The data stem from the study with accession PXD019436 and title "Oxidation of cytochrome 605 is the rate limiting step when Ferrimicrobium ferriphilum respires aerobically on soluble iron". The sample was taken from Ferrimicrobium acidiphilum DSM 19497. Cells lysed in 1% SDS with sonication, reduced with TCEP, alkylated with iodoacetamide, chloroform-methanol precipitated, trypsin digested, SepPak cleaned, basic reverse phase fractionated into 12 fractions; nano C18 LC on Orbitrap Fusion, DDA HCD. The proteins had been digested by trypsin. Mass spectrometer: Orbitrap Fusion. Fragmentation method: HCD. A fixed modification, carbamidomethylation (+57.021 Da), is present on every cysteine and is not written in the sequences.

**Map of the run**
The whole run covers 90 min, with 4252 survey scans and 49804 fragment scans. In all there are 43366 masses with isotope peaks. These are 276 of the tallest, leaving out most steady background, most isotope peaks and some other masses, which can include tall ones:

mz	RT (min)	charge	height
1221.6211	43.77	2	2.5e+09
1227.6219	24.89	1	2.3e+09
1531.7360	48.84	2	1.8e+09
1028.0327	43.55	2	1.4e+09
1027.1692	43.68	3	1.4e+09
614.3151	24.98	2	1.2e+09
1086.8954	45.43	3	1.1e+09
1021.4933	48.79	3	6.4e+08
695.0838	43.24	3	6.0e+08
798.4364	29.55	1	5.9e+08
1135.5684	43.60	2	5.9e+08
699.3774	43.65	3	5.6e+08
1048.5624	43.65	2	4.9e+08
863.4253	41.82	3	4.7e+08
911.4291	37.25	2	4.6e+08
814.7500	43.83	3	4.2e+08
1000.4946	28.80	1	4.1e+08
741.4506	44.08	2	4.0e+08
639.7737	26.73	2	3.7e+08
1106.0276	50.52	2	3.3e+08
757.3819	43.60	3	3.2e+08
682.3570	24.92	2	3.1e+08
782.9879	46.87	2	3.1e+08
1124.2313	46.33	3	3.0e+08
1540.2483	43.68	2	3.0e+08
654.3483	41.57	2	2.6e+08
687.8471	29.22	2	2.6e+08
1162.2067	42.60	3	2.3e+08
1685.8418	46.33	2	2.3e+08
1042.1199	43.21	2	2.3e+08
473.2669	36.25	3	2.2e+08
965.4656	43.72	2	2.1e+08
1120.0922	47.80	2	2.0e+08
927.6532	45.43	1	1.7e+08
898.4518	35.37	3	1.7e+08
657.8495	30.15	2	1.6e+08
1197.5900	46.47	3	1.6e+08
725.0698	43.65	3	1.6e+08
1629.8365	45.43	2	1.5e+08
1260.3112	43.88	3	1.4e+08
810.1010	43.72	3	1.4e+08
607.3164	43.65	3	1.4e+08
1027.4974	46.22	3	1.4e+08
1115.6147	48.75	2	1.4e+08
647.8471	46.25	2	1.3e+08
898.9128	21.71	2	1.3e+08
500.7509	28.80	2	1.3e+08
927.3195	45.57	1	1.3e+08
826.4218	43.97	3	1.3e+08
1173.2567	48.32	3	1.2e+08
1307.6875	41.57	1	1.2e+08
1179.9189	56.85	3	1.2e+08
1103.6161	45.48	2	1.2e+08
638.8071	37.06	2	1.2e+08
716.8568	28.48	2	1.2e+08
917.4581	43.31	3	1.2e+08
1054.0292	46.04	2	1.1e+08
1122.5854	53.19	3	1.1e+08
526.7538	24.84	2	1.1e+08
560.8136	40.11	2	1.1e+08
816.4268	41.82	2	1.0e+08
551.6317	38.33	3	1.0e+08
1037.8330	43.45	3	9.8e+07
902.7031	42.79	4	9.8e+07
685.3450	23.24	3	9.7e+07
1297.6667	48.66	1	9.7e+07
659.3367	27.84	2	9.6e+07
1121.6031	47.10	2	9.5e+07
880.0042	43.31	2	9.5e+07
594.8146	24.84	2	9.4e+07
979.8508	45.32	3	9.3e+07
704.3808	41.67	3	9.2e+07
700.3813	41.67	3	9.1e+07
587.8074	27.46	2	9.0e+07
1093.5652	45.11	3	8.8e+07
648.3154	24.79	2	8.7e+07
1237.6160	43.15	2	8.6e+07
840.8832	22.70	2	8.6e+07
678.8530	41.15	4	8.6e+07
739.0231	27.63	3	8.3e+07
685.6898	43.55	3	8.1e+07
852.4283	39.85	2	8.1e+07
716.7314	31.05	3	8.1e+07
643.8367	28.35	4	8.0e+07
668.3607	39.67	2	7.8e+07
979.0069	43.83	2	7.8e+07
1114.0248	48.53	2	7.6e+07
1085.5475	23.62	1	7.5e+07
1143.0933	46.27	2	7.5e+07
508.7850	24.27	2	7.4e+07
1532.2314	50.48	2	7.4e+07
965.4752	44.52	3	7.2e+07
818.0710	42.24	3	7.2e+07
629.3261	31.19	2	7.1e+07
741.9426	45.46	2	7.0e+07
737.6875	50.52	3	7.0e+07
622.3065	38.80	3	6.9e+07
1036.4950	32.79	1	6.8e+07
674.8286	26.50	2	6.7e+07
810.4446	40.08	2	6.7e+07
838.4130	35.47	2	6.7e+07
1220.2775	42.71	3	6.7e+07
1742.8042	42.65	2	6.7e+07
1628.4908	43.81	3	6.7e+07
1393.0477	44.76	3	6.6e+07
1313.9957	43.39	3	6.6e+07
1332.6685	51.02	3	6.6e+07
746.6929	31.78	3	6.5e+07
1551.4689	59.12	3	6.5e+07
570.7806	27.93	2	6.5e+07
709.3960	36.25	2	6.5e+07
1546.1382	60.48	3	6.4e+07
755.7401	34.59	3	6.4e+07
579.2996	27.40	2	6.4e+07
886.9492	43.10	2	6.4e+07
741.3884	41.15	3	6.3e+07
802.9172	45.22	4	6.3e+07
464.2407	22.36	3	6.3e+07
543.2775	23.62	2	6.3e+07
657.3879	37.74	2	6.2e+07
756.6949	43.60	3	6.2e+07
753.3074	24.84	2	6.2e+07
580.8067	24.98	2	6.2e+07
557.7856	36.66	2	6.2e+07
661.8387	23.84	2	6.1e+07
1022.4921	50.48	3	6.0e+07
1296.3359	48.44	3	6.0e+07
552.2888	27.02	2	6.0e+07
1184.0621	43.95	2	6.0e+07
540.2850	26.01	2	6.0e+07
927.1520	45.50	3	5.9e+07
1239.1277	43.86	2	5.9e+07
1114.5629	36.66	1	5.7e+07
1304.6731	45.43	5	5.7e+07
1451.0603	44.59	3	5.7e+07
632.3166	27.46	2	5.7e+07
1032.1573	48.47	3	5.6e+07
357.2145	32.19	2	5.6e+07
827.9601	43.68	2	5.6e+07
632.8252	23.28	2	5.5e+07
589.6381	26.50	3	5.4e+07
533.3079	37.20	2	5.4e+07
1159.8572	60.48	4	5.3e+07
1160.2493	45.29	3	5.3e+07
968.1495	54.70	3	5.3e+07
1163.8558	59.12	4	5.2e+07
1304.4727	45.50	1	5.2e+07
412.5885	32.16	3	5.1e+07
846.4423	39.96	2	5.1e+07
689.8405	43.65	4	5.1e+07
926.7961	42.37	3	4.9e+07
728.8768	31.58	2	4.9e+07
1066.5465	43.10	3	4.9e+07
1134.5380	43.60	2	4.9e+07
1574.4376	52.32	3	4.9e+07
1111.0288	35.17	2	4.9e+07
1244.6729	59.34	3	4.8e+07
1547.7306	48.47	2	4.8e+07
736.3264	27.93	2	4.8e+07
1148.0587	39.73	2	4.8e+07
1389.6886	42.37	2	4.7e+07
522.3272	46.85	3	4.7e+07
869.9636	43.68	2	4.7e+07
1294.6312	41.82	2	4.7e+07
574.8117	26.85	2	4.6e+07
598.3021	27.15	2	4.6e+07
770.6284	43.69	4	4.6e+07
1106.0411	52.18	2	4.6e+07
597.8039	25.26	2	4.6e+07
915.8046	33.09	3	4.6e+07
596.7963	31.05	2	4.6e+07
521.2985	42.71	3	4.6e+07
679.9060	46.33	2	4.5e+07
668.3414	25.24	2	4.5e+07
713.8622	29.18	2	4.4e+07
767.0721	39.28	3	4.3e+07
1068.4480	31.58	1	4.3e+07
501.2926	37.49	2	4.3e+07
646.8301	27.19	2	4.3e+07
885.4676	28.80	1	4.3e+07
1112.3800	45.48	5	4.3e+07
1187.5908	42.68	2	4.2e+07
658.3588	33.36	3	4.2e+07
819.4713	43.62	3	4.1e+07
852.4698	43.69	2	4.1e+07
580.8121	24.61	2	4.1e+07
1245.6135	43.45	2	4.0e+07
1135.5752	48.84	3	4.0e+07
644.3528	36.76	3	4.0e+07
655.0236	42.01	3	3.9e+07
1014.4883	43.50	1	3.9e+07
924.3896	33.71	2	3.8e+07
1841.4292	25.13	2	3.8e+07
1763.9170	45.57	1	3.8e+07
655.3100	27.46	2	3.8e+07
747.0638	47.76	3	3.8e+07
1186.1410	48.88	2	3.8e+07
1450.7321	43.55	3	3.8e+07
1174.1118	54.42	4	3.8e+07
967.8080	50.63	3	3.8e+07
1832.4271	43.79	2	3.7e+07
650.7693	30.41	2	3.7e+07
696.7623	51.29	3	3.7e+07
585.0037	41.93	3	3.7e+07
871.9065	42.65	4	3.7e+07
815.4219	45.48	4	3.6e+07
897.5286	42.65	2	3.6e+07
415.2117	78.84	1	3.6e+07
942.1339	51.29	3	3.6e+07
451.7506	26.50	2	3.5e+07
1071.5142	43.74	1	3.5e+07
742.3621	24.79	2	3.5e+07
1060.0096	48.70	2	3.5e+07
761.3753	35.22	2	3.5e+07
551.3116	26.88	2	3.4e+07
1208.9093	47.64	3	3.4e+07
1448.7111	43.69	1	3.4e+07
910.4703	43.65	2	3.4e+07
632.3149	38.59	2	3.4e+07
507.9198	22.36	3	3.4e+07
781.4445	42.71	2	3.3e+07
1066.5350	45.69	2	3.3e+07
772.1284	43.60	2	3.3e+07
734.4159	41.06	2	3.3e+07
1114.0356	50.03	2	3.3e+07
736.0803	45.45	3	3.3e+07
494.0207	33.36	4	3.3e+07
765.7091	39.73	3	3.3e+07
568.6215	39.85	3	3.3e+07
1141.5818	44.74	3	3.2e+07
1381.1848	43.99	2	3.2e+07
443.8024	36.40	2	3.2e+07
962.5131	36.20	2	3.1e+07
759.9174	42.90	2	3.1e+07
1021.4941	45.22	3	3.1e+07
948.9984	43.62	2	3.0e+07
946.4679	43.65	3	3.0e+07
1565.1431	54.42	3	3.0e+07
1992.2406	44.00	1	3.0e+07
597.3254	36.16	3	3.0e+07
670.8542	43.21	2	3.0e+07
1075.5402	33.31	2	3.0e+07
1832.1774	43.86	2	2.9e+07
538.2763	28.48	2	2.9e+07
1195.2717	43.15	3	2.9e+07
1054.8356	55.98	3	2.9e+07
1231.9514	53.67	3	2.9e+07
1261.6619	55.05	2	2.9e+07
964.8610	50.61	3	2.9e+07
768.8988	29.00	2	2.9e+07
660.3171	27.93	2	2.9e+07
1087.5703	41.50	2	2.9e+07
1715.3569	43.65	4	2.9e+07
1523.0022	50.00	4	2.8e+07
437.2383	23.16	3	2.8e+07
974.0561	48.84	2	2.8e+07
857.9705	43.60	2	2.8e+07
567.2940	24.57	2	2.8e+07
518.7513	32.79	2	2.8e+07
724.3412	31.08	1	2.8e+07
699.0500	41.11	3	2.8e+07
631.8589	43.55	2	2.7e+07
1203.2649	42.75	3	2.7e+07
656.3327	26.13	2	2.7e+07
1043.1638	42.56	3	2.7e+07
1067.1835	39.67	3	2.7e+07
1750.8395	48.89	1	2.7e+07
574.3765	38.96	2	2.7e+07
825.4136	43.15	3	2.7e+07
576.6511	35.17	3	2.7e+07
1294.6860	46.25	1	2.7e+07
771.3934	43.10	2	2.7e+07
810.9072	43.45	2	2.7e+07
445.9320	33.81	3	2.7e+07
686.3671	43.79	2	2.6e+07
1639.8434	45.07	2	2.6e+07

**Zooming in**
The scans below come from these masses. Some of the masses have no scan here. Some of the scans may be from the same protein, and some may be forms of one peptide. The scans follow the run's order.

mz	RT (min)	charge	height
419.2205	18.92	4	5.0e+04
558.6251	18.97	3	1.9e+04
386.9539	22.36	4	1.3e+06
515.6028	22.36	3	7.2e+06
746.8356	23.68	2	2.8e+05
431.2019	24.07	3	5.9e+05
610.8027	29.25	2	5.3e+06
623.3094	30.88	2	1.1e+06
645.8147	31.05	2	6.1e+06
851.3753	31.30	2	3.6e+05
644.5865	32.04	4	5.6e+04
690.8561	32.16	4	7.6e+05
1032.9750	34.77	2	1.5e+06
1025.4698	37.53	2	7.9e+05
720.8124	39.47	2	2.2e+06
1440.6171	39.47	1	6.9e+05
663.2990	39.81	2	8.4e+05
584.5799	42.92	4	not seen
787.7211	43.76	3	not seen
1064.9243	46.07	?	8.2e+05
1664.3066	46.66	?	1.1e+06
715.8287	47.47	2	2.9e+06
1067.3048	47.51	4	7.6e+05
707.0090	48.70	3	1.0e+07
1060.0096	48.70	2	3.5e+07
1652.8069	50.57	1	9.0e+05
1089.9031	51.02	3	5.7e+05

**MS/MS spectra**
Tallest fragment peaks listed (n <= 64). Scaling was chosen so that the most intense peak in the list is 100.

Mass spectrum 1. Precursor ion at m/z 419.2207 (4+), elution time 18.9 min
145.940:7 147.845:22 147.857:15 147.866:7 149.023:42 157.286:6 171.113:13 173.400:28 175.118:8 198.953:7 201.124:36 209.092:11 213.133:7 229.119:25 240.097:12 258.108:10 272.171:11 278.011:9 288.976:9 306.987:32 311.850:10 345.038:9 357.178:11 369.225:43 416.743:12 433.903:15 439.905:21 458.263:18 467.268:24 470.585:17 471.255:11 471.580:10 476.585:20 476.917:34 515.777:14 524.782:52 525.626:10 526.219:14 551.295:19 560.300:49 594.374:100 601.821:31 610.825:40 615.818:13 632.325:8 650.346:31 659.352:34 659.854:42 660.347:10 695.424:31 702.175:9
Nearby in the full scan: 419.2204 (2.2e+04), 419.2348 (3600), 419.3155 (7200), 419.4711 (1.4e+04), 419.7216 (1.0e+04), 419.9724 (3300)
Marked peaks: 175.118 [y(1)]; 201.124 [a(2)]; 229.119 [b(2)]; 240.097 [int. EQ-18]; 258.108 [int. EQ]; 272.171 [y(2)]; 311.850 [y(8)^3]; 357.178 [b(3)]; 369.225 [y(3)]; 416.743 [y(7)^2]; 439.905 [y(12)^3]; 458.263 [y(8)-18^2]; 467.268 [y(8)^2]; 515.777 [y(9)-18^2]; 524.782 [y(9)^2]; 551.295 [y(10)-18^2]; 560.300 [y(10)^2]; 594.374 [y(5)]; 601.821 [y(11)-18^2]; 610.825 [y(11)^2]; 650.346 [y(12)-18^2]; 659.352 [y(12)^2]; 659.854 [y(12)^2 M+1]; 695.424 [y(6)]
Top hit: VEQPTADTHTPKPPR, very high
Protein: HicB-like antitoxin of toxin-antitoxin system domain-containing protein (FEAC_13930, A0A0D8FUV5)

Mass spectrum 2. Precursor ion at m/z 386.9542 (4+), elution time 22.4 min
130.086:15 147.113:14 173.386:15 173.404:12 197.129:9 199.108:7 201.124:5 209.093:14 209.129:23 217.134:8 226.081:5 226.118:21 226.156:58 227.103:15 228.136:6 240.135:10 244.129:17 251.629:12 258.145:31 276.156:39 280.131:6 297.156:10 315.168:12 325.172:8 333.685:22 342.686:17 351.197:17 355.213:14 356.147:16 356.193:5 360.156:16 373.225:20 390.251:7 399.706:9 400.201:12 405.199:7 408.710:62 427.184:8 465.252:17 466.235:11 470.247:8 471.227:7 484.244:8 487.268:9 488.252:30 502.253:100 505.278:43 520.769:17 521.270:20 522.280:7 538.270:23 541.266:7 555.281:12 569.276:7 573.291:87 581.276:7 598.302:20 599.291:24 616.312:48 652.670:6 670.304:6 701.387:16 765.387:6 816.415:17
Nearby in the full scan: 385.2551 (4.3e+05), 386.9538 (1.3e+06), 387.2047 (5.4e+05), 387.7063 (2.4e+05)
Marked peaks: 130.086 [y(1)-17]; 147.113 [y(1)]; 199.108 [int. PE-28]; 209.093 [int. PE-18]; 209.129 [b(2)-17]; 226.156 [b(2)]; 227.103 [int. PE]; 244.129 [int. DK]; 251.629 [y(4)^2]; 258.145 [y(2)-18]; 276.156 [y(2)]; 315.168 [int. DKA]; 342.686 [y(6)-17^2]; 351.197 [y(6)^2]; 355.213 [b(3)-18]; 356.147 [int. PEE]; 360.156 [int. PFD]; 373.225 [b(3)]; 399.706 [y(7)-18^2]; 400.201 [y(7)-17^2]; 405.199 [y(3)]; 408.710 [y(7)^2]; 427.184 [int. APEE]; 465.252 [y(8)^2]; 470.247 [b(4)-18]; 471.227 [b(4)-17]; 484.244 [y(4)-18]; 488.252 [b(4)]; 502.253 [y(4)]; 520.769 [y(9)-17^2]; 521.270 [y(9)-17^2 M+1]; 522.280 [b(9)^2]; 555.281 [y(5)-18]; 573.291 [y(5)]; 598.302 [b(5)-18]; 599.291 [b(5)-17]; 616.312 [b(5)]; 701.387 [y(6)]; 816.415 [y(7)]
Top hit: KPFDQIDKAPEEK, very high
Protein: Elongation factor Tu (tuf, A0A0D8FWX0)

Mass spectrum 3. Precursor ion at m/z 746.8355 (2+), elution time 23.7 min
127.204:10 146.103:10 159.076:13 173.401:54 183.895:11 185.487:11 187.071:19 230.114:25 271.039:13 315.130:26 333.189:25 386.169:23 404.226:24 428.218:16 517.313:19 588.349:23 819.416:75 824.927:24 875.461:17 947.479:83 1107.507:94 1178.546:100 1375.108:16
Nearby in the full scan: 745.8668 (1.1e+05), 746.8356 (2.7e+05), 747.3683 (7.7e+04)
Marked peaks: 159.076 [a(2)]; 187.071 [b(2)]; 230.114 [int. AAS]; 315.130 [b(3)]; 333.189 [y(3)]; 386.169 [b(4)]; 404.226 [y(4)]; 517.313 [y(5)]; 588.349 [y(6)]; 819.416 [y(8)]; 947.479 [y(9)]; 1107.507 [y(10)]; 1178.546 [y(11)]
Top hit: DAQACQACALAASR, very high
Protein: Type-4 uracil-DNA glycosylase (FEAC_04930, A0A0D8FX12)

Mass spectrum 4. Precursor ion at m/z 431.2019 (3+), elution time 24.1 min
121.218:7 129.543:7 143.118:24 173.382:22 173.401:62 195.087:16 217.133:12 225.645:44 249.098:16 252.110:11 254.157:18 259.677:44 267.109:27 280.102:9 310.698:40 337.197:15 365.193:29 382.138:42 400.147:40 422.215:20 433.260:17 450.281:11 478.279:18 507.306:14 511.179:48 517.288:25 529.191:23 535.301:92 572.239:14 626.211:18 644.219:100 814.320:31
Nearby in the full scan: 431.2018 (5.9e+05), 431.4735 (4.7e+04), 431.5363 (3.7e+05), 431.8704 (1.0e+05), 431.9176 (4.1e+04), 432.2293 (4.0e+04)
Marked peaks: 143.118 [a(2)]; 195.087 [int. GH]; 249.098 [int. EH-18]; 252.110 [int. GHG]; 267.109 [int. EH]; 337.197 [a(4)]; 365.193 [b(4)]; 382.138 [y(3)-18]; 400.147 [y(3)]; 478.279 [b(5)]; 507.306 [a(6)]; 511.179 [y(4)-18]; 517.288 [b(6)-18]; 529.191 [y(4)]; 535.301 [b(6)]; 626.211 [y(5)-18]; 644.219 [y(5)]; 814.320 [y(7)]
Top hit: LGHGIGLDEHED, very high
Protein: Putative peptidase (FEAC_01050, A0A0D8FXW7)

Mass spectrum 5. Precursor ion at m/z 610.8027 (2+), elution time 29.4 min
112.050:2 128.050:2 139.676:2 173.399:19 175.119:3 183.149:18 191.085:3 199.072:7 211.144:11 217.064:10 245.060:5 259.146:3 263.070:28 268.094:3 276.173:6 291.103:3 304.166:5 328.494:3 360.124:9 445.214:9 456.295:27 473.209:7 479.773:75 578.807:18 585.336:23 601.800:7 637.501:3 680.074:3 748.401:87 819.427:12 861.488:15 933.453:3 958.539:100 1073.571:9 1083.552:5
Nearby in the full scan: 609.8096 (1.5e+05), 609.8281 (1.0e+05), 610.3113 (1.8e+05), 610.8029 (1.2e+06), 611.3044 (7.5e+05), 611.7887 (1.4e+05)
Marked peaks: 175.119 [y(1)]; 183.149 [int. PI-28]; 199.072 [b(2)-64]; 211.144 [int. PI]; 245.060 [b(2)-18]; 263.070 [b(2)]; 360.124 [b(3)]; 445.214 [a(4)]; 456.295 [y(4)]; 473.209 [b(4)]; 479.773 [y(8)^2]; 578.807 [precursor-64^2]; 585.336 [y(5)]; 601.800 [precursor-18^2]; 748.401 [y(6)]; 861.488 [y(7)]; 958.539 [y(8)]; 1073.571 [y(9)]
Top hit: M(+15.99)DPIYEPIAR, very high
Protein: Catalase-peroxidase (katG, A0A0D8FQQ1)

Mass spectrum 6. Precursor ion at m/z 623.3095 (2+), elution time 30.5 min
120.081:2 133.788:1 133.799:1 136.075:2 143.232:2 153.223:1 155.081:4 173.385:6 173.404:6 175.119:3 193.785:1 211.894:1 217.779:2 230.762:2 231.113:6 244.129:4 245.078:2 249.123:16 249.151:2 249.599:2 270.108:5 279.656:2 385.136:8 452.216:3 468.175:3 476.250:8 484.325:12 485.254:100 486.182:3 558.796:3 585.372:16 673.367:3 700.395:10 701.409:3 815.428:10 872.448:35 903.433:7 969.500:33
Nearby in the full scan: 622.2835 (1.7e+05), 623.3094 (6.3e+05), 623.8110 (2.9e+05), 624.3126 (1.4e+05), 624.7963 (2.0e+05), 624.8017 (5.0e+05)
Marked peaks: 120.081 [imm F]; 155.081 [int. PG]; 175.119 [y(1)]; 249.123 [a(2)]; 270.108 [int. PGD]; 385.136 [int. PGDD]; 476.250 [y(9)-18^2]; 484.325 [y(4)]; 485.254 [y(9)^2]; 486.182 [int. PGDDT]; 585.372 [y(5)]; 700.395 [y(6)]; 815.428 [y(7)]; 872.448 [y(8)]; 969.500 [y(9)]
Top hit: EFPGDDTPIVR, very high
Protein: Elongation factor Tu (tuf, A0A0D8FWX0)

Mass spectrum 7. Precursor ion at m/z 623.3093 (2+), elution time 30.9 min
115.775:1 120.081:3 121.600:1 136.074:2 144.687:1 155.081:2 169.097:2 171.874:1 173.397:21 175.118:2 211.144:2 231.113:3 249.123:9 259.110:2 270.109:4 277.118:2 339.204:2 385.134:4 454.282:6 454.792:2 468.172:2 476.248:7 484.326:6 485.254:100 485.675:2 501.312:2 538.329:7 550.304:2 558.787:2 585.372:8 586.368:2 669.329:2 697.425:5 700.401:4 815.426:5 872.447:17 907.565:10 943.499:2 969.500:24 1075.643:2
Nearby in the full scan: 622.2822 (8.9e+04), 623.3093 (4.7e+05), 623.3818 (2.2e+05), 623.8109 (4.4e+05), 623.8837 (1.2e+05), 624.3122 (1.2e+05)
Same precursor as scan 6 and at about the same time. The peaks in common include that scan's y(1), y(4), y(5), y(6), y(7), y(8), y(9) and y(9)^2.
Marked peaks: 120.081 [imm F]; 155.081 [int. PG]; 175.118 [y(1)]; 211.144 [int. PI]; 249.123 [a(2)]; 259.110 [b(2)-18]; 270.109 [int. PGD]; 277.118 [b(2)]; 385.134 [int. PGDD]; 476.248 [y(9)-18^2]; 484.326 [y(4)]; 485.254 [y(9)^2]; 558.787 [y(10)^2]; 585.372 [y(5)]; 700.401 [y(6)]; 815.426 [y(7)]; 872.447 [y(8)]; 969.500 [y(9)]
Top hit: EFPGDDTPIVR, very high
Protein: Elongation factor Tu (tuf, A0A0D8FWX0)

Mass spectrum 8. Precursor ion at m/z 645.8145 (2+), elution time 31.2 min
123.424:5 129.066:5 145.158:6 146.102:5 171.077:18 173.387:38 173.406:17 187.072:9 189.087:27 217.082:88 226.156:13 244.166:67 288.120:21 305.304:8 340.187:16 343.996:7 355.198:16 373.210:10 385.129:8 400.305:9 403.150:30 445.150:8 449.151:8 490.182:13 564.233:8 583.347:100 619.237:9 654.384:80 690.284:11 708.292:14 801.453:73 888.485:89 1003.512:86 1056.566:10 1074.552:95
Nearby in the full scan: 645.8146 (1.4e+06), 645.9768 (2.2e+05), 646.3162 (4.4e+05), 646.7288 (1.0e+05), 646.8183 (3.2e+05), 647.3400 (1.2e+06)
Marked peaks: 187.072 [int. DA]; 189.087 [a(2)]; 217.082 [b(2)]; 226.156 [y(2)-18]; 244.166 [y(2)]; 288.120 [b(3)]; 340.187 [int. PLE]; 355.198 [y(3)-18]; 373.210 [y(3)]; 403.150 [b(4)]; 490.182 [b(5)]; 583.347 [y(5)]; 619.237 [b(6)-18]; 654.384 [y(6)]; 708.292 [b(7)]; 801.453 [y(7)]; 888.485 [y(8)]; 1003.512 [y(9)]; 1074.552 [y(10)]
Top hit: TDADSFAPLEPK, very high
Protein: Catalase-peroxidase (katG, A0A0D8FQQ1)

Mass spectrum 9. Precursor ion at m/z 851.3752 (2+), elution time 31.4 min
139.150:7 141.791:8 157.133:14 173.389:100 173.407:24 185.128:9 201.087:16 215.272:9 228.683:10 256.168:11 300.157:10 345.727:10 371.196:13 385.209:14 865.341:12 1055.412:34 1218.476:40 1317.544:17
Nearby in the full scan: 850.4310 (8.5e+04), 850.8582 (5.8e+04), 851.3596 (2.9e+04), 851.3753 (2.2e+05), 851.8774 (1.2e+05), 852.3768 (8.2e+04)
Marked peaks: 157.133 [a(2)]; 185.128 [b(2)]; 256.168 [b(3)]; 300.157 [int. AEV]; 385.209 [b(4)]; 1055.412 [y(9)]; 1218.476 [y(10)]; 1317.544 [y(11)]
Top hit: AIAEVYGCDDAQDKF, high
Protein: Catalase-peroxidase (katG, A0A0D8FQQ1)

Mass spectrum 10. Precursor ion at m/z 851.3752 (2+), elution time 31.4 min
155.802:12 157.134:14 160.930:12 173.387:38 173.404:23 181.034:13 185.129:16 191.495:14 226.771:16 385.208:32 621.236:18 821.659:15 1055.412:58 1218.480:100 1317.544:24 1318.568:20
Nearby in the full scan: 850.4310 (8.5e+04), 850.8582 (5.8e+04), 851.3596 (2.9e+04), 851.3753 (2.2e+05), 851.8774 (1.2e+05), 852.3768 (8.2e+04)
The same precursor as scan 9 and at about the same time. Shared peaks include that scan's b(2), b(4), y(9), y(10) and y(11).
Marked peaks: 157.134 [a(2)]; 185.129 [b(2)]; 385.208 [b(4)]; 1055.412 [y(9)]; 1218.480 [y(10)]; 1317.544 [y(11)]
Top hit: AIAEVYGCDDAQDKF, high
Protein: Catalase-peroxidase (katG, A0A0D8FQQ1)

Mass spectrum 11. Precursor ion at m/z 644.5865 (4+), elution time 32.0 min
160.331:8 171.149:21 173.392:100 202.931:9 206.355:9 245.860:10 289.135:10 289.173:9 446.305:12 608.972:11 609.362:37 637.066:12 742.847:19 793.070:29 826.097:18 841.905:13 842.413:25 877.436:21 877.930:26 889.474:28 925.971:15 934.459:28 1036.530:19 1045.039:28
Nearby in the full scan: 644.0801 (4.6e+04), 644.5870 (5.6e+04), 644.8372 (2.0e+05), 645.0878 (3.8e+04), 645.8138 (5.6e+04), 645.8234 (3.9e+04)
Marked peaks: 171.149 [a(2)]; 289.135 [int. CK]; 609.362 [y(5)]; 793.070 [y(21)^3]; 826.097 [y(22)^3]; 877.436 [b(16)^2]; 877.930 [b(16)^2 M+1]; 934.459 [b(17)^2]; 1036.530 [y(19)-17^2]; 1045.039 [y(19)^2]
Top hit: VVCKPGSITPHTEFEANVYVLSK, high
Protein: Elongation factor Tu (tuf, A0A0D8FWX0)

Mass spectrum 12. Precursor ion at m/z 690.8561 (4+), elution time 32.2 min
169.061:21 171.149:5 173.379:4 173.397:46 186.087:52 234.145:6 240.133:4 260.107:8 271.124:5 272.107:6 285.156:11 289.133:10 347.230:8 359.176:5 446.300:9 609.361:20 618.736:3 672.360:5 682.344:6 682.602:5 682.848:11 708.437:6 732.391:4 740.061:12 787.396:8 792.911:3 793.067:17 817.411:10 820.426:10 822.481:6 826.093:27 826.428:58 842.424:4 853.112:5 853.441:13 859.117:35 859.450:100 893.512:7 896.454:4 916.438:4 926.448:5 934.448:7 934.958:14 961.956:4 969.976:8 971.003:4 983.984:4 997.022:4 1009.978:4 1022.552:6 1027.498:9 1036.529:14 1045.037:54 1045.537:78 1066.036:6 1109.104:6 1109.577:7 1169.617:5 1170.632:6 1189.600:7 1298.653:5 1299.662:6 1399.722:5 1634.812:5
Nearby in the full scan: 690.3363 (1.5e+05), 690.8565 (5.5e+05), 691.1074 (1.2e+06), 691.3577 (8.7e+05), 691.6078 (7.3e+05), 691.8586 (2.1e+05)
Against scan 11, this peptide measures about 185.08 Da heavier. Recurring here: scan 11's y(5), y(19)^2, y(21)^3 and y(22)^3. Shifted by that mass, divided by the ion's charge: that scan's b(16)^2 to 969.976 (b(18)^2 here).
Marked peaks: 169.061 [b(2)-17]; 186.087 [b(2)]; 234.145 [y(2)]; 260.107 [int. VC]; 285.156 [b(3)]; 289.133 [int. CK]; 347.230 [y(3)]; 359.176 [int. VVC]; 446.300 [y(4)]; 609.361 [y(5)]; 672.360 [b(6)]; 708.437 [y(6)]; 787.396 [b(15)-18^2]; 793.067 [y(21)^3]; 817.411 [y(14)^2]; 822.481 [y(7)]; 826.093 [y(22)^3]; 826.428 [b(8)]; 859.117 [y(23)^3]; 859.450 [y(23)^3 M+1]; 893.512 [y(8)]; 934.448 [b(17)^2]; 934.958 [b(17)^2 M+1]; 969.976 [b(18)^2]; 1022.552 [y(9)]; 1036.529 [y(19)-17^2]; 1045.037 [y(19)^2]; 1045.537 [y(19)^2 M+1]; 1109.577 [b(11)-18]; 1169.617 [y(10)]; 1298.653 [y(11)]; 1299.662 [y(11) M+1]; 1399.722 [y(12)]
Top hit: GQVVCKPGSITPHTEFEANVYVLSK, very high
Protein: Elongation factor Tu (tuf, A0A0D8FWX0)

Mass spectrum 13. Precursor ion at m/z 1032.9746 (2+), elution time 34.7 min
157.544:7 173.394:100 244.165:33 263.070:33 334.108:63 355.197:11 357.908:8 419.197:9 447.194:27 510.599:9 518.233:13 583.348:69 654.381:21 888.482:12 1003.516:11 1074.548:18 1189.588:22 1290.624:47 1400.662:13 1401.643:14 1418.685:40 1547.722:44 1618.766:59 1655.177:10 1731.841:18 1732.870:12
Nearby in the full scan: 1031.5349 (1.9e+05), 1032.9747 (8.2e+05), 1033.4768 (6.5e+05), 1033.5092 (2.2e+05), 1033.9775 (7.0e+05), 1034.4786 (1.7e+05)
Against scan 8, the neutral mass is about 774.32 Da heavier. The peaks in common include scan 8's y(2), y(5), y(6), y(8), y(9) and y(10).
Marked peaks: 244.165 [y(2)]; 263.070 [b(2)]; 334.108 [b(3)]; 355.197 [y(3)-18]; 419.197 [a(4)]; 447.194 [b(4)]; 518.233 [b(5)]; 583.348 [y(5)]; 654.381 [y(6)]; 888.482 [y(8)]; 1003.516 [y(9)]; 1074.548 [y(10)]; 1189.588 [y(11)]; 1290.624 [y(12)]; 1400.662 [y(13)-18]; 1401.643 [y(13)-17]; 1418.685 [y(13)]; 1547.722 [y(14)]; 1618.766 [y(15)]; 1731.841 [y(16)]
Top hit: M(+15.99)DALAEQTDADSFAPLEPK, very high
Protein: Catalase-peroxidase (katG, A0A0D8FQQ1)

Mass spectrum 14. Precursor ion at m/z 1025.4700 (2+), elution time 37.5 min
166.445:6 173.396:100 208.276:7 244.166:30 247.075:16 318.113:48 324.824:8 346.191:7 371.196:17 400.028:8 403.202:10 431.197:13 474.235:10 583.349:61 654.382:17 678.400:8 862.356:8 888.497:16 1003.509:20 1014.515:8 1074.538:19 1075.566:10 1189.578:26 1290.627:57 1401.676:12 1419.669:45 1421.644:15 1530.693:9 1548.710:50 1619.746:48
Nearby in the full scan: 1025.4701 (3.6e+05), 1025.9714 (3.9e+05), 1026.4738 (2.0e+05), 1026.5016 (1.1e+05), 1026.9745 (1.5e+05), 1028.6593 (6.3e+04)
Compared with scan 13, this peptide measures about 15.01 Da lighter. Recurring here: scan 13's y(2), y(5), y(6), y(9), y(10), y(11) and y(12).
Marked peaks: 244.166 [y(2)]; 247.075 [b(2)]; 318.113 [b(3)]; 371.196 [int. DALA]; 403.202 [a(4)]; 431.197 [b(4)]; 583.349 [y(5)]; 654.382 [y(6)]; 1003.509 [y(9)]; 1074.538 [y(10)]; 1189.578 [y(11)]; 1290.627 [y(12)]; 1419.669 [y(13)]; 1530.693 [y(14)-18]; 1548.710 [y(14)]; 1619.746 [y(15)]
Top hit: MDALAEQ(+0.98)TDADSFAPLEPK, very high
Protein: Catalase-peroxidase (katG, A0A0D8FQQ1)

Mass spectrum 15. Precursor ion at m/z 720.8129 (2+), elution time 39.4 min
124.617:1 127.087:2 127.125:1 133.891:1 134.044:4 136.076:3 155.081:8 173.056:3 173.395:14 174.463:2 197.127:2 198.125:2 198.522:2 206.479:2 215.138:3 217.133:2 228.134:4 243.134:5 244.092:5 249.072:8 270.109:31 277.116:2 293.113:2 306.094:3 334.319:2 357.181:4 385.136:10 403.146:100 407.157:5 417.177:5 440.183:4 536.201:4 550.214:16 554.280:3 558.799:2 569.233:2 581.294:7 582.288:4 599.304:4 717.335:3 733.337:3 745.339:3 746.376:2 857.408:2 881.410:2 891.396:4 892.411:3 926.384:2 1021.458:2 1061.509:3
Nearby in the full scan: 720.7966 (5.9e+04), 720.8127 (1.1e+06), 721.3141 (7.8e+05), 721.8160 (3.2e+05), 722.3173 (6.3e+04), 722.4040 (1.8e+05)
Marked peaks: 127.087 [int. PG-28]; 134.044 [y(1)]; 136.076 [imm Y]; 155.081 [int. PG]; 173.056 [int. GD]; 215.138 [a(2)]; 228.134 [int. LN]; 243.134 [b(2)]; 244.092 [int. NE]; 249.072 [y(2)]; 270.109 [int. PGD]; 277.116 [int. EF]; 293.113 [int. EY]; 306.094 [y(3)]; 385.136 [y(4)-18]; 403.146 [y(4)]; 407.157 [int. NEY]; 417.177 [int. FPGD]; 440.183 [int. YEF]; 536.201 [int. NEYE]; 550.214 [y(5)]; 581.294 [b(5)-18]; 599.304 [b(5)]; 745.339 [b(6)-17]; 1021.458 [b(8)-17]
Top hit: ELLNEYEFPGDD, very high
Protein: Elongation factor Tu (tuf, A0A0D8FWX0)

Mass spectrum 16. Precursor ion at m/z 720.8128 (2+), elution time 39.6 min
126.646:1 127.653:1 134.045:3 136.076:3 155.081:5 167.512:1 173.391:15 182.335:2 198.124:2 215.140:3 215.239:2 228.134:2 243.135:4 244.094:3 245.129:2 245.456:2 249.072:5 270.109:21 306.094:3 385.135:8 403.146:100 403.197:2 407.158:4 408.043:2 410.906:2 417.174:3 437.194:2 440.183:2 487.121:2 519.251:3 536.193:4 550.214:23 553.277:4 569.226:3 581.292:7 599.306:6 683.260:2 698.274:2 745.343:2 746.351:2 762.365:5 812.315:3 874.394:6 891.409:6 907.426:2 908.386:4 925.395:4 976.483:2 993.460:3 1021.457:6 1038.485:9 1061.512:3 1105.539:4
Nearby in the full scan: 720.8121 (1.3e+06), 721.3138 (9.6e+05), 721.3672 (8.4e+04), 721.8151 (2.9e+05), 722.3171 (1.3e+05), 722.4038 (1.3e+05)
Same precursor as scan 15 and at about the same time. The peaks in common include scan 15's b(2), b(5), y(1), y(2), y(3), y(4) and y(5).
Marked peaks: 134.045 [y(1)]; 136.076 [imm Y]; 155.081 [int. PG]; 215.140 [a(2)]; 228.134 [int. LN]; 243.135 [b(2)]; 244.094 [int. NE]; 245.129 [int. FP]; 249.072 [y(2)]; 270.109 [int. PGD]; 306.094 [y(3)]; 385.135 [y(4)-18]; 403.146 [y(4)]; 407.158 [int. NEY]; 417.174 [int. FPGD]; 440.183 [int. YEF]; 550.214 [y(5)]; 569.226 [int. EYEF]; 581.292 [b(5)-18]; 599.306 [b(5)]; 745.343 [b(6)-17]; 762.365 [b(6)]; 891.409 [b(7)]; 1021.457 [b(8)-17]; 1038.485 [b(8)]
Top hit: ELLNEYEFPGDD, very high
Protein: Elongation factor Tu (tuf, A0A0D8FWX0)

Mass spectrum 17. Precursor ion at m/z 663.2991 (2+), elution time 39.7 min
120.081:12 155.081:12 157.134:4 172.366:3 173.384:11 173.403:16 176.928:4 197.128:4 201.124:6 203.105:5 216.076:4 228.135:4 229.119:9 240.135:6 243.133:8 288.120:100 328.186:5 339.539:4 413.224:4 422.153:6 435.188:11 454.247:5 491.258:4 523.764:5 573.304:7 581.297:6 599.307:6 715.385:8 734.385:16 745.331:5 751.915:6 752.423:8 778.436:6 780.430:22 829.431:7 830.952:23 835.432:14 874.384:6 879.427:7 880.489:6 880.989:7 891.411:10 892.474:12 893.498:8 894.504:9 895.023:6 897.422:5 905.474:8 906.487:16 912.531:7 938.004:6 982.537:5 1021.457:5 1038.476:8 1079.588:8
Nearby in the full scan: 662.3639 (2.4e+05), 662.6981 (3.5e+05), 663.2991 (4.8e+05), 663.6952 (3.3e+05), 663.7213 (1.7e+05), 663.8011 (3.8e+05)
Compared with scan 16, this peptide measures about 115.03 Da lighter. Shared peaks include scan 16's b(2), b(5), b(7) and b(8). Shifted by that mass: that scan's y(4) to 288.120 (y(3) here), y(5) to 435.188 (y(4) here).
Marked peaks: 120.081 [imm F]; 243.133 [b(2)]; 288.120 [y(3)]; 422.153 [int. EYE]; 435.188 [y(4)]; 581.297 [b(5)-18]; 599.307 [b(5)]; 745.331 [b(6)-17]; 874.384 [b(7)-17]; 891.411 [b(7)]; 1021.457 [b(8)-17]; 1038.476 [b(8)]
Top hit: ELLNEYEFPGD, moderate
Protein: Elongation factor Tu (tuf, A0A0D8FWX0), if the peptide is right

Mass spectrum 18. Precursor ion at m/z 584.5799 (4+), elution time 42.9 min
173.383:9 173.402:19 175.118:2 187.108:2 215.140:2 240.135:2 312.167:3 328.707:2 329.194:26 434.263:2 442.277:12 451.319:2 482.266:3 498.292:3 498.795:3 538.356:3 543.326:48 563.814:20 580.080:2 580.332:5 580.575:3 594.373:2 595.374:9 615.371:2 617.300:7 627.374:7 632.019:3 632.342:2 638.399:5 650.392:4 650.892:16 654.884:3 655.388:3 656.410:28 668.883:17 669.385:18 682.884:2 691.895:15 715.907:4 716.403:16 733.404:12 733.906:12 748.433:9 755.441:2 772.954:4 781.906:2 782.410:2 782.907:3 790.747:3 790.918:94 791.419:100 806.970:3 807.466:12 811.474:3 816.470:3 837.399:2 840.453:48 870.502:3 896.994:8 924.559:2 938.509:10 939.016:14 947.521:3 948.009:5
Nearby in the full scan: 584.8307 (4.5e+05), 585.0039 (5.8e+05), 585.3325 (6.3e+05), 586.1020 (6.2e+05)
Marked peaks: 175.118 [y(1)]; 215.140 [int. LT]; 312.167 [y(3)-17]; 328.707 [y(6)^2]; 329.194 [y(3)]; 442.277 [y(4)]; 498.292 [b(8)^2]; 498.795 [b(8)^2 M+1]; 543.326 [y(5)]; 563.814 [b(9)^2]; 580.080 [precursor-18^4]; 580.332 [precursor-18^4 M+1]; 632.019 [b(16)^3]; 638.399 [y(6)-18]; 656.410 [y(6)]; 668.883 [b(11)^2]; 669.385 [b(11)^2 M+1]; 733.404 [b(12)^2]; 733.906 [b(12)^2 M+1]; 781.906 [b(13)-18^2]; 782.410 [b(13)-17^2]; 782.907 [b(13)-17^2 M+1]; 790.918 [b(13)^2]; 791.419 [b(13)^2 M+1]; 840.453 [b(14)^2]; 870.502 [y(8)]; 896.994 [b(15)^2]; 938.509 [b(16)-18^2]; 939.016 [b(16)-18^2 M+1]; 947.521 [b(16)^2]
Top hit: RPLDRPFLMPIEDVLTIPGR, very high
Protein: Elongation factor Tu (tuf, A0A0D8FWX0)

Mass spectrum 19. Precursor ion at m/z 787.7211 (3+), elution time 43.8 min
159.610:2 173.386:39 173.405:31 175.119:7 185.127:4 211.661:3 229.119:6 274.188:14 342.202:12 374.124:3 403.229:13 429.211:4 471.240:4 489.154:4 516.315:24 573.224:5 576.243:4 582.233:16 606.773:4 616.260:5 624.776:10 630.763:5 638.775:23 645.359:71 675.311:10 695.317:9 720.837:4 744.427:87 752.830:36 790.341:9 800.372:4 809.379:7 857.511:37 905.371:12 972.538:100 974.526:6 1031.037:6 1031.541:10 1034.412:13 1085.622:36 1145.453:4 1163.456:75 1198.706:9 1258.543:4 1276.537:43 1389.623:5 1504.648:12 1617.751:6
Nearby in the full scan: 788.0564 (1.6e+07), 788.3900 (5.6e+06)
Marked peaks: 175.119 [y(1)]; 229.119 [int. LD]; 274.188 [y(2)]; 342.202 [int. LLD]; 403.229 [y(3)]; 429.211 [b(4)]; 516.315 [y(4)]; 573.224 [b(10)-18^2]; 576.243 [b(5)]; 582.233 [b(10)^2]; 638.775 [b(11)^2]; 645.359 [y(5)]; 675.311 [b(6)]; 695.317 [b(12)^2]; 744.427 [y(6)]; 752.830 [b(13)^2]; 790.341 [b(7)]; 800.372 [b(14)-18^2]; 809.379 [b(14)^2]; 857.511 [y(7)]; 905.371 [b(8)]; 972.538 [y(8)]; 1034.412 [b(9)]; 1085.622 [y(9)]; 1145.453 [b(10)-18]; 1163.456 [b(10)]; 1198.706 [y(10)]; 1276.537 [b(11)]; 1389.623 [b(12)]; 1504.648 [b(13)]; 1617.751 [b(14)]
Top hit: NKADM(+15.99)VDDEELLDLVELEVR, very high
Protein: Elongation factor Tu (tuf, A0A0D8FWX0)

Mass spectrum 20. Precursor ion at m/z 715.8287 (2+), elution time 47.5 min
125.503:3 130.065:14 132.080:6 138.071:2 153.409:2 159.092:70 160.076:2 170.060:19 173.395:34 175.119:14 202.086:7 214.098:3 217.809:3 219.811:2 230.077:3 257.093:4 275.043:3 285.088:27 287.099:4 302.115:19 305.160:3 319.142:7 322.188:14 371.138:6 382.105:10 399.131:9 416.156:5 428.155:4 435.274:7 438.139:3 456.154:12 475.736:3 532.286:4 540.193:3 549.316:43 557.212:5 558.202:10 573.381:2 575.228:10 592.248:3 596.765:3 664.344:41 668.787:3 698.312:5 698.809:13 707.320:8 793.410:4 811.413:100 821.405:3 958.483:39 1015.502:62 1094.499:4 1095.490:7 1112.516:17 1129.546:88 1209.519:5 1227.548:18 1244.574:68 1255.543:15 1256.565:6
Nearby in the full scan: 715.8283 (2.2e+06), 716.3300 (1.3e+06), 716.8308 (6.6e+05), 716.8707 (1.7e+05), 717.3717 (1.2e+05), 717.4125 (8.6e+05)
Marked peaks: 159.092 [imm W]; 175.119 [y(1)]; 230.077 [int. DN]; 287.099 [int. DNG]; 302.115 [b(2)]; 305.160 [y(2)-17]; 319.142 [int. NGF]; 322.188 [y(2)]; 399.131 [b(3)-17]; 416.156 [b(3)]; 435.274 [y(3)]; 456.154 [b(4)-17]; 532.286 [y(4)-17]; 549.316 [y(4)]; 664.344 [y(5)]; 707.320 [precursor-17^2]; 811.413 [y(6)]; 958.483 [y(7)]; 1015.502 [y(8)]; 1112.516 [y(9)-17]; 1129.546 [y(9)]; 1227.548 [y(10)-17]; 1244.574 [y(10)]
Top hit: WDNGFFDNLFR, very high
Protein: Catalase-peroxidase (katG, A0A0D8FQQ1)

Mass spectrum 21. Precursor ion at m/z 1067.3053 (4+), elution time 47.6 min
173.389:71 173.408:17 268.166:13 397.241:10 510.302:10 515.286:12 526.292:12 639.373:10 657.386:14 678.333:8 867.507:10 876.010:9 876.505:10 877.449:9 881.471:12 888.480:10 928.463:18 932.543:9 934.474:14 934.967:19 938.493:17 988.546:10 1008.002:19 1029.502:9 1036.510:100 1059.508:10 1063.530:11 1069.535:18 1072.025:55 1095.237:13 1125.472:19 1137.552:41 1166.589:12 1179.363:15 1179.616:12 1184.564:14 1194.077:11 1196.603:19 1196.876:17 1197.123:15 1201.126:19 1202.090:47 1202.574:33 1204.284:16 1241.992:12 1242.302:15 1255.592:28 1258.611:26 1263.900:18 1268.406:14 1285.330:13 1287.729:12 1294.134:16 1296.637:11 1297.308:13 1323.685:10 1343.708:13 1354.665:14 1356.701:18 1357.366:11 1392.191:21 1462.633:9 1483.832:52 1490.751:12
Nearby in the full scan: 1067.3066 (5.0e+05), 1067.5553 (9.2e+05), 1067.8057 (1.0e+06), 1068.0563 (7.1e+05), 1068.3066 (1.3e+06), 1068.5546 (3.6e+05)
Marked peaks: 268.166 [int. PVA]; 397.241 [b(4)-18]; 526.292 [b(5)-18]; 639.373 [b(6)-18]; 657.386 [b(6)]; 867.507 [b(17)-17^2]; 876.010 [b(17)^2]; 876.505 [b(17)^2 M+1]; 877.449 [y(16)^2]; 881.471 [y(7)]; 928.463 [y(26)^3]; 932.543 [b(18)^2]; 934.474 [y(17)^2]; 934.967 [y(17)^2 M+1]; 938.493 [y(8)]; 988.546 [b(19)-17^2]; 1008.002 [y(18)^2]; 1036.510 [y(19)^2]; 1063.530 [y(20)-17^2]; 1069.535 [y(9)]; 1072.025 [y(20)^2]; 1137.552 [y(21)^2]; 1184.564 [y(10)]; 1202.090 [y(22)^2]; 1255.592 [y(11)]; 1258.611 [y(23)^2]; 1287.729 [b(12)]; 1294.134 [y(24)^2]; 1354.665 [y(12)]; 1392.191 [y(26)^2]; 1483.832 [b(14)]
Top hit: SLTLELLNTSSKPVPVAIEMAGFNGTLQVADMGPMHIVER, high
Protein: IgGFc-binding protein N-terminal domain-containing protein (FEAC_00790, A0A0D8FYY6)

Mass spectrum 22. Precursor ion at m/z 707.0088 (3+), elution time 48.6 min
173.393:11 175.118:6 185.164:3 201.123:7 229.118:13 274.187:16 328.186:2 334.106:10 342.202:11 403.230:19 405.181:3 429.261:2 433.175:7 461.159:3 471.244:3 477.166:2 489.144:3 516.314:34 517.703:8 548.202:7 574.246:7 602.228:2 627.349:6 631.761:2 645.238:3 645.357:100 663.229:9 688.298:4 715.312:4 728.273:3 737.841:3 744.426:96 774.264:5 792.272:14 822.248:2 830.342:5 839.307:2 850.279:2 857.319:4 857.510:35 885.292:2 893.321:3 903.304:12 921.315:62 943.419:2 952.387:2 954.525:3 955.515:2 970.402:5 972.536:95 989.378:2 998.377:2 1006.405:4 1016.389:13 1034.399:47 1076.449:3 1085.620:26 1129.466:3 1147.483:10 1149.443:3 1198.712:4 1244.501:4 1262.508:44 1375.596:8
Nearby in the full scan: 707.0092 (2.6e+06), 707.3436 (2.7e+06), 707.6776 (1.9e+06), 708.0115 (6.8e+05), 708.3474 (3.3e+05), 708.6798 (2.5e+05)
Relative to scan 19, this peptide measures about 242.14 Da lighter. Shared peaks include that scan's y(3), y(4), y(5), y(6), y(7), y(8), y(9) and y(10). Shifted by that mass: scan 19's b(5) to 334.106 (b(3) here), b(6) to 433.175 (b(4) here), b(7) to 548.202 (b(5) here), b(8) to 663.229 (b(6) here), b(9) to 792.272 (b(7) here).
Marked peaks: 175.118 [y(1)]; 201.123 [int. LD-28]; 229.118 [int. LD]; 274.187 [y(2)]; 328.186 [int. DLV]; 334.106 [b(3)]; 342.202 [int. LLD]; 403.230 [y(3)]; 405.181 [a(4)]; 429.261 [y(7)^2]; 433.175 [b(4)]; 471.244 [int. ELLD]; 477.166 [int. DM(+15.99)VD]; 489.144 [int. DDEE]; 516.314 [y(4)]; 548.202 [b(5)]; 627.349 [y(5)-18]; 645.357 [y(5)]; 663.229 [b(6)]; 728.273 [b(7)-64]; 744.426 [y(6)]; 774.264 [b(7)-18]; 792.272 [b(7)]; 857.319 [b(8)-64]; 857.510 [y(7)]; 893.321 [a(8)]; 903.304 [b(8)-18]; 921.315 [b(8)]; 954.525 [y(8)-18]; 955.515 [y(8)-17]; 970.402 [b(9)-64]; 972.536 [y(8)]; 1006.405 [a(9)]; 1016.389 [b(9)-18]; 1034.399 [b(9)]; 1085.620 [y(9)]; 1129.466 [b(10)-18]; 1147.483 [b(10)]; 1198.712 [y(10)]; 1244.501 [b(11)-18]; 1262.508 [b(11)]; 1375.596 [b(12)]
Top hit: ADM(+15.99)VDDEELLDLVELEVR, very high
Protein: Elongation factor Tu (tuf, A0A0D8FWX0)

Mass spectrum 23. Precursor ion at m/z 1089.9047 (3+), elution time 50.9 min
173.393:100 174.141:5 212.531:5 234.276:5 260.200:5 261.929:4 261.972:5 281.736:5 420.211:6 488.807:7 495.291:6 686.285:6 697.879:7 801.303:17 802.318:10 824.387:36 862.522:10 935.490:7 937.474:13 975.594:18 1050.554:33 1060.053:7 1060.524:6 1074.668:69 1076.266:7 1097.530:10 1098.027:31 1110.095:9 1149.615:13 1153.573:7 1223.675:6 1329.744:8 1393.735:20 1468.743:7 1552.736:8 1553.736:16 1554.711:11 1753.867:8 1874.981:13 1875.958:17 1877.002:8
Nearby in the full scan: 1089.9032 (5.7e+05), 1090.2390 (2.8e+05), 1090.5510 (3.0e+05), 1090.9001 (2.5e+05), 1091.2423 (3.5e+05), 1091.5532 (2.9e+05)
Marked peaks: 420.211 [y(4)]; 686.285 [int. PWTDGE]; 824.387 [y(8)]; 862.522 [b(8)]; 937.474 [y(9)]; 975.594 [b(9)]; 1050.554 [y(10)]; 1060.053 [b(19)^2]; 1074.668 [b(10)]; 1097.530 [y(20)^2]; 1149.615 [y(11)]; 1329.744 [y(13)-64]; 1393.735 [y(13)]; 1874.981 [b(17)]
Top hit: VRPLPGLELVPWTDGEDPFVLLGSM(+15.99)ISDAK, high
Protein: Putative peptidase (FEAC_01050, A0A0D8FXW7)

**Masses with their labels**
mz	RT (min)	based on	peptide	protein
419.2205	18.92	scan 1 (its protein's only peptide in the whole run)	VEQPTADTHTPKPPR	HicB-like antitoxin of toxin-antitoxin system domain-containing protein (A0A0D8FUV5) (rests on one peptide)
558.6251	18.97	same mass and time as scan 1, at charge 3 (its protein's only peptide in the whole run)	VEQPTADTHTPKPPR	HicB-like antitoxin of toxin-antitoxin system domain-containing protein (A0A0D8FUV5) (rests on one peptide)
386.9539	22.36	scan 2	KPFDQIDKAPEEK	tuf
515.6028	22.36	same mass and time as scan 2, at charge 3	KPFDQIDKAPEEK	tuf
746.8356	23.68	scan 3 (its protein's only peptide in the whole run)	DAQACQACALAASR	Type-4 uracil-DNA glycosylase (A0A0D8FX12) (rests on one peptide)
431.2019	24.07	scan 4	LGHGIGLDEHED	Putative peptidase (A0A0D8FXW7)
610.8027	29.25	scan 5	M(+15.99)DPIYEPIAR	katG
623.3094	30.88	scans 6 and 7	EFPGDDTPIVR	tuf
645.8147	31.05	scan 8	TDADSFAPLEPK	katG
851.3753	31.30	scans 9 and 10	AIAEVYGCDDAQDKF	katG
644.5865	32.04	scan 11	VVCKPGSITPHTEFEANVYVLSK	tuf
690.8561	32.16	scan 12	GQVVCKPGSITPHTEFEANVYVLSK	tuf
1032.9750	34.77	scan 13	M(+15.99)DALAEQTDADSFAPLEPK	katG
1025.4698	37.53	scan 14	MDALAEQ(+0.98)TDADSFAPLEPK	katG
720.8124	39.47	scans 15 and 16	ELLNEYEFPGDD	tuf
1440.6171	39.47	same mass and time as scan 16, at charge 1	ELLNEYEFPGDD	tuf
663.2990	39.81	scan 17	ELLNEYEFPGD (uncertain)	tuf, if the peptide is right
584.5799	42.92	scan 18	RPLDRPFLMPIEDVLTIPGR	tuf
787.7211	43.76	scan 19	NKADM(+15.99)VDDEELLDLVELEVR	tuf
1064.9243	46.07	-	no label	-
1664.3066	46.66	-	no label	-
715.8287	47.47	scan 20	WDNGFFDNLFR	katG
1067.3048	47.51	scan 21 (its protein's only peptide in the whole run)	SLTLELLNTSSKPVPVAIEMAGFNGTLQVADMGPMHIVER	IgGFc-binding protein N-terminal domain-containing protein (A0A0D8FYY6) (rests on one peptide)
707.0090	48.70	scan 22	ADM(+15.99)VDDEELLDLVELEVR	tuf
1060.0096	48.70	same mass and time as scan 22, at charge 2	ADM(+15.99)VDDEELLDLVELEVR	tuf
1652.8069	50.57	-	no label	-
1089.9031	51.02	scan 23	VRPLPGLELVPWTDGEDPFVLLGSM(+15.99)ISDAK	Putative peptidase (A0A0D8FXW7)

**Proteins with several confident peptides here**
- Scans 2, 6, 7, 11, 12, 15, 16, 18, 19 and 22: 8 peptides of Elongation factor Tu (tuf, A0A0D8FWX0). These scans cover residues 46-58, 137-173, 206-225 and 291-315 of its 395 residues. Scan 17 may belong here too.
- Scans 4 and 23: 2 peptides of Putative peptidase (FEAC_01050, A0A0D8FXW7). These scans cover residues 75-104 and 306-317 of its 374 residues.
- Scans 5, 8, 9, 10, 13, 14 and 20: 5 peptides of Catalase-peroxidase (katG, A0A0D8FQQ1). These scans cover residues 320-330, 379-388, 564-582 and 699-713 of its 733 residues.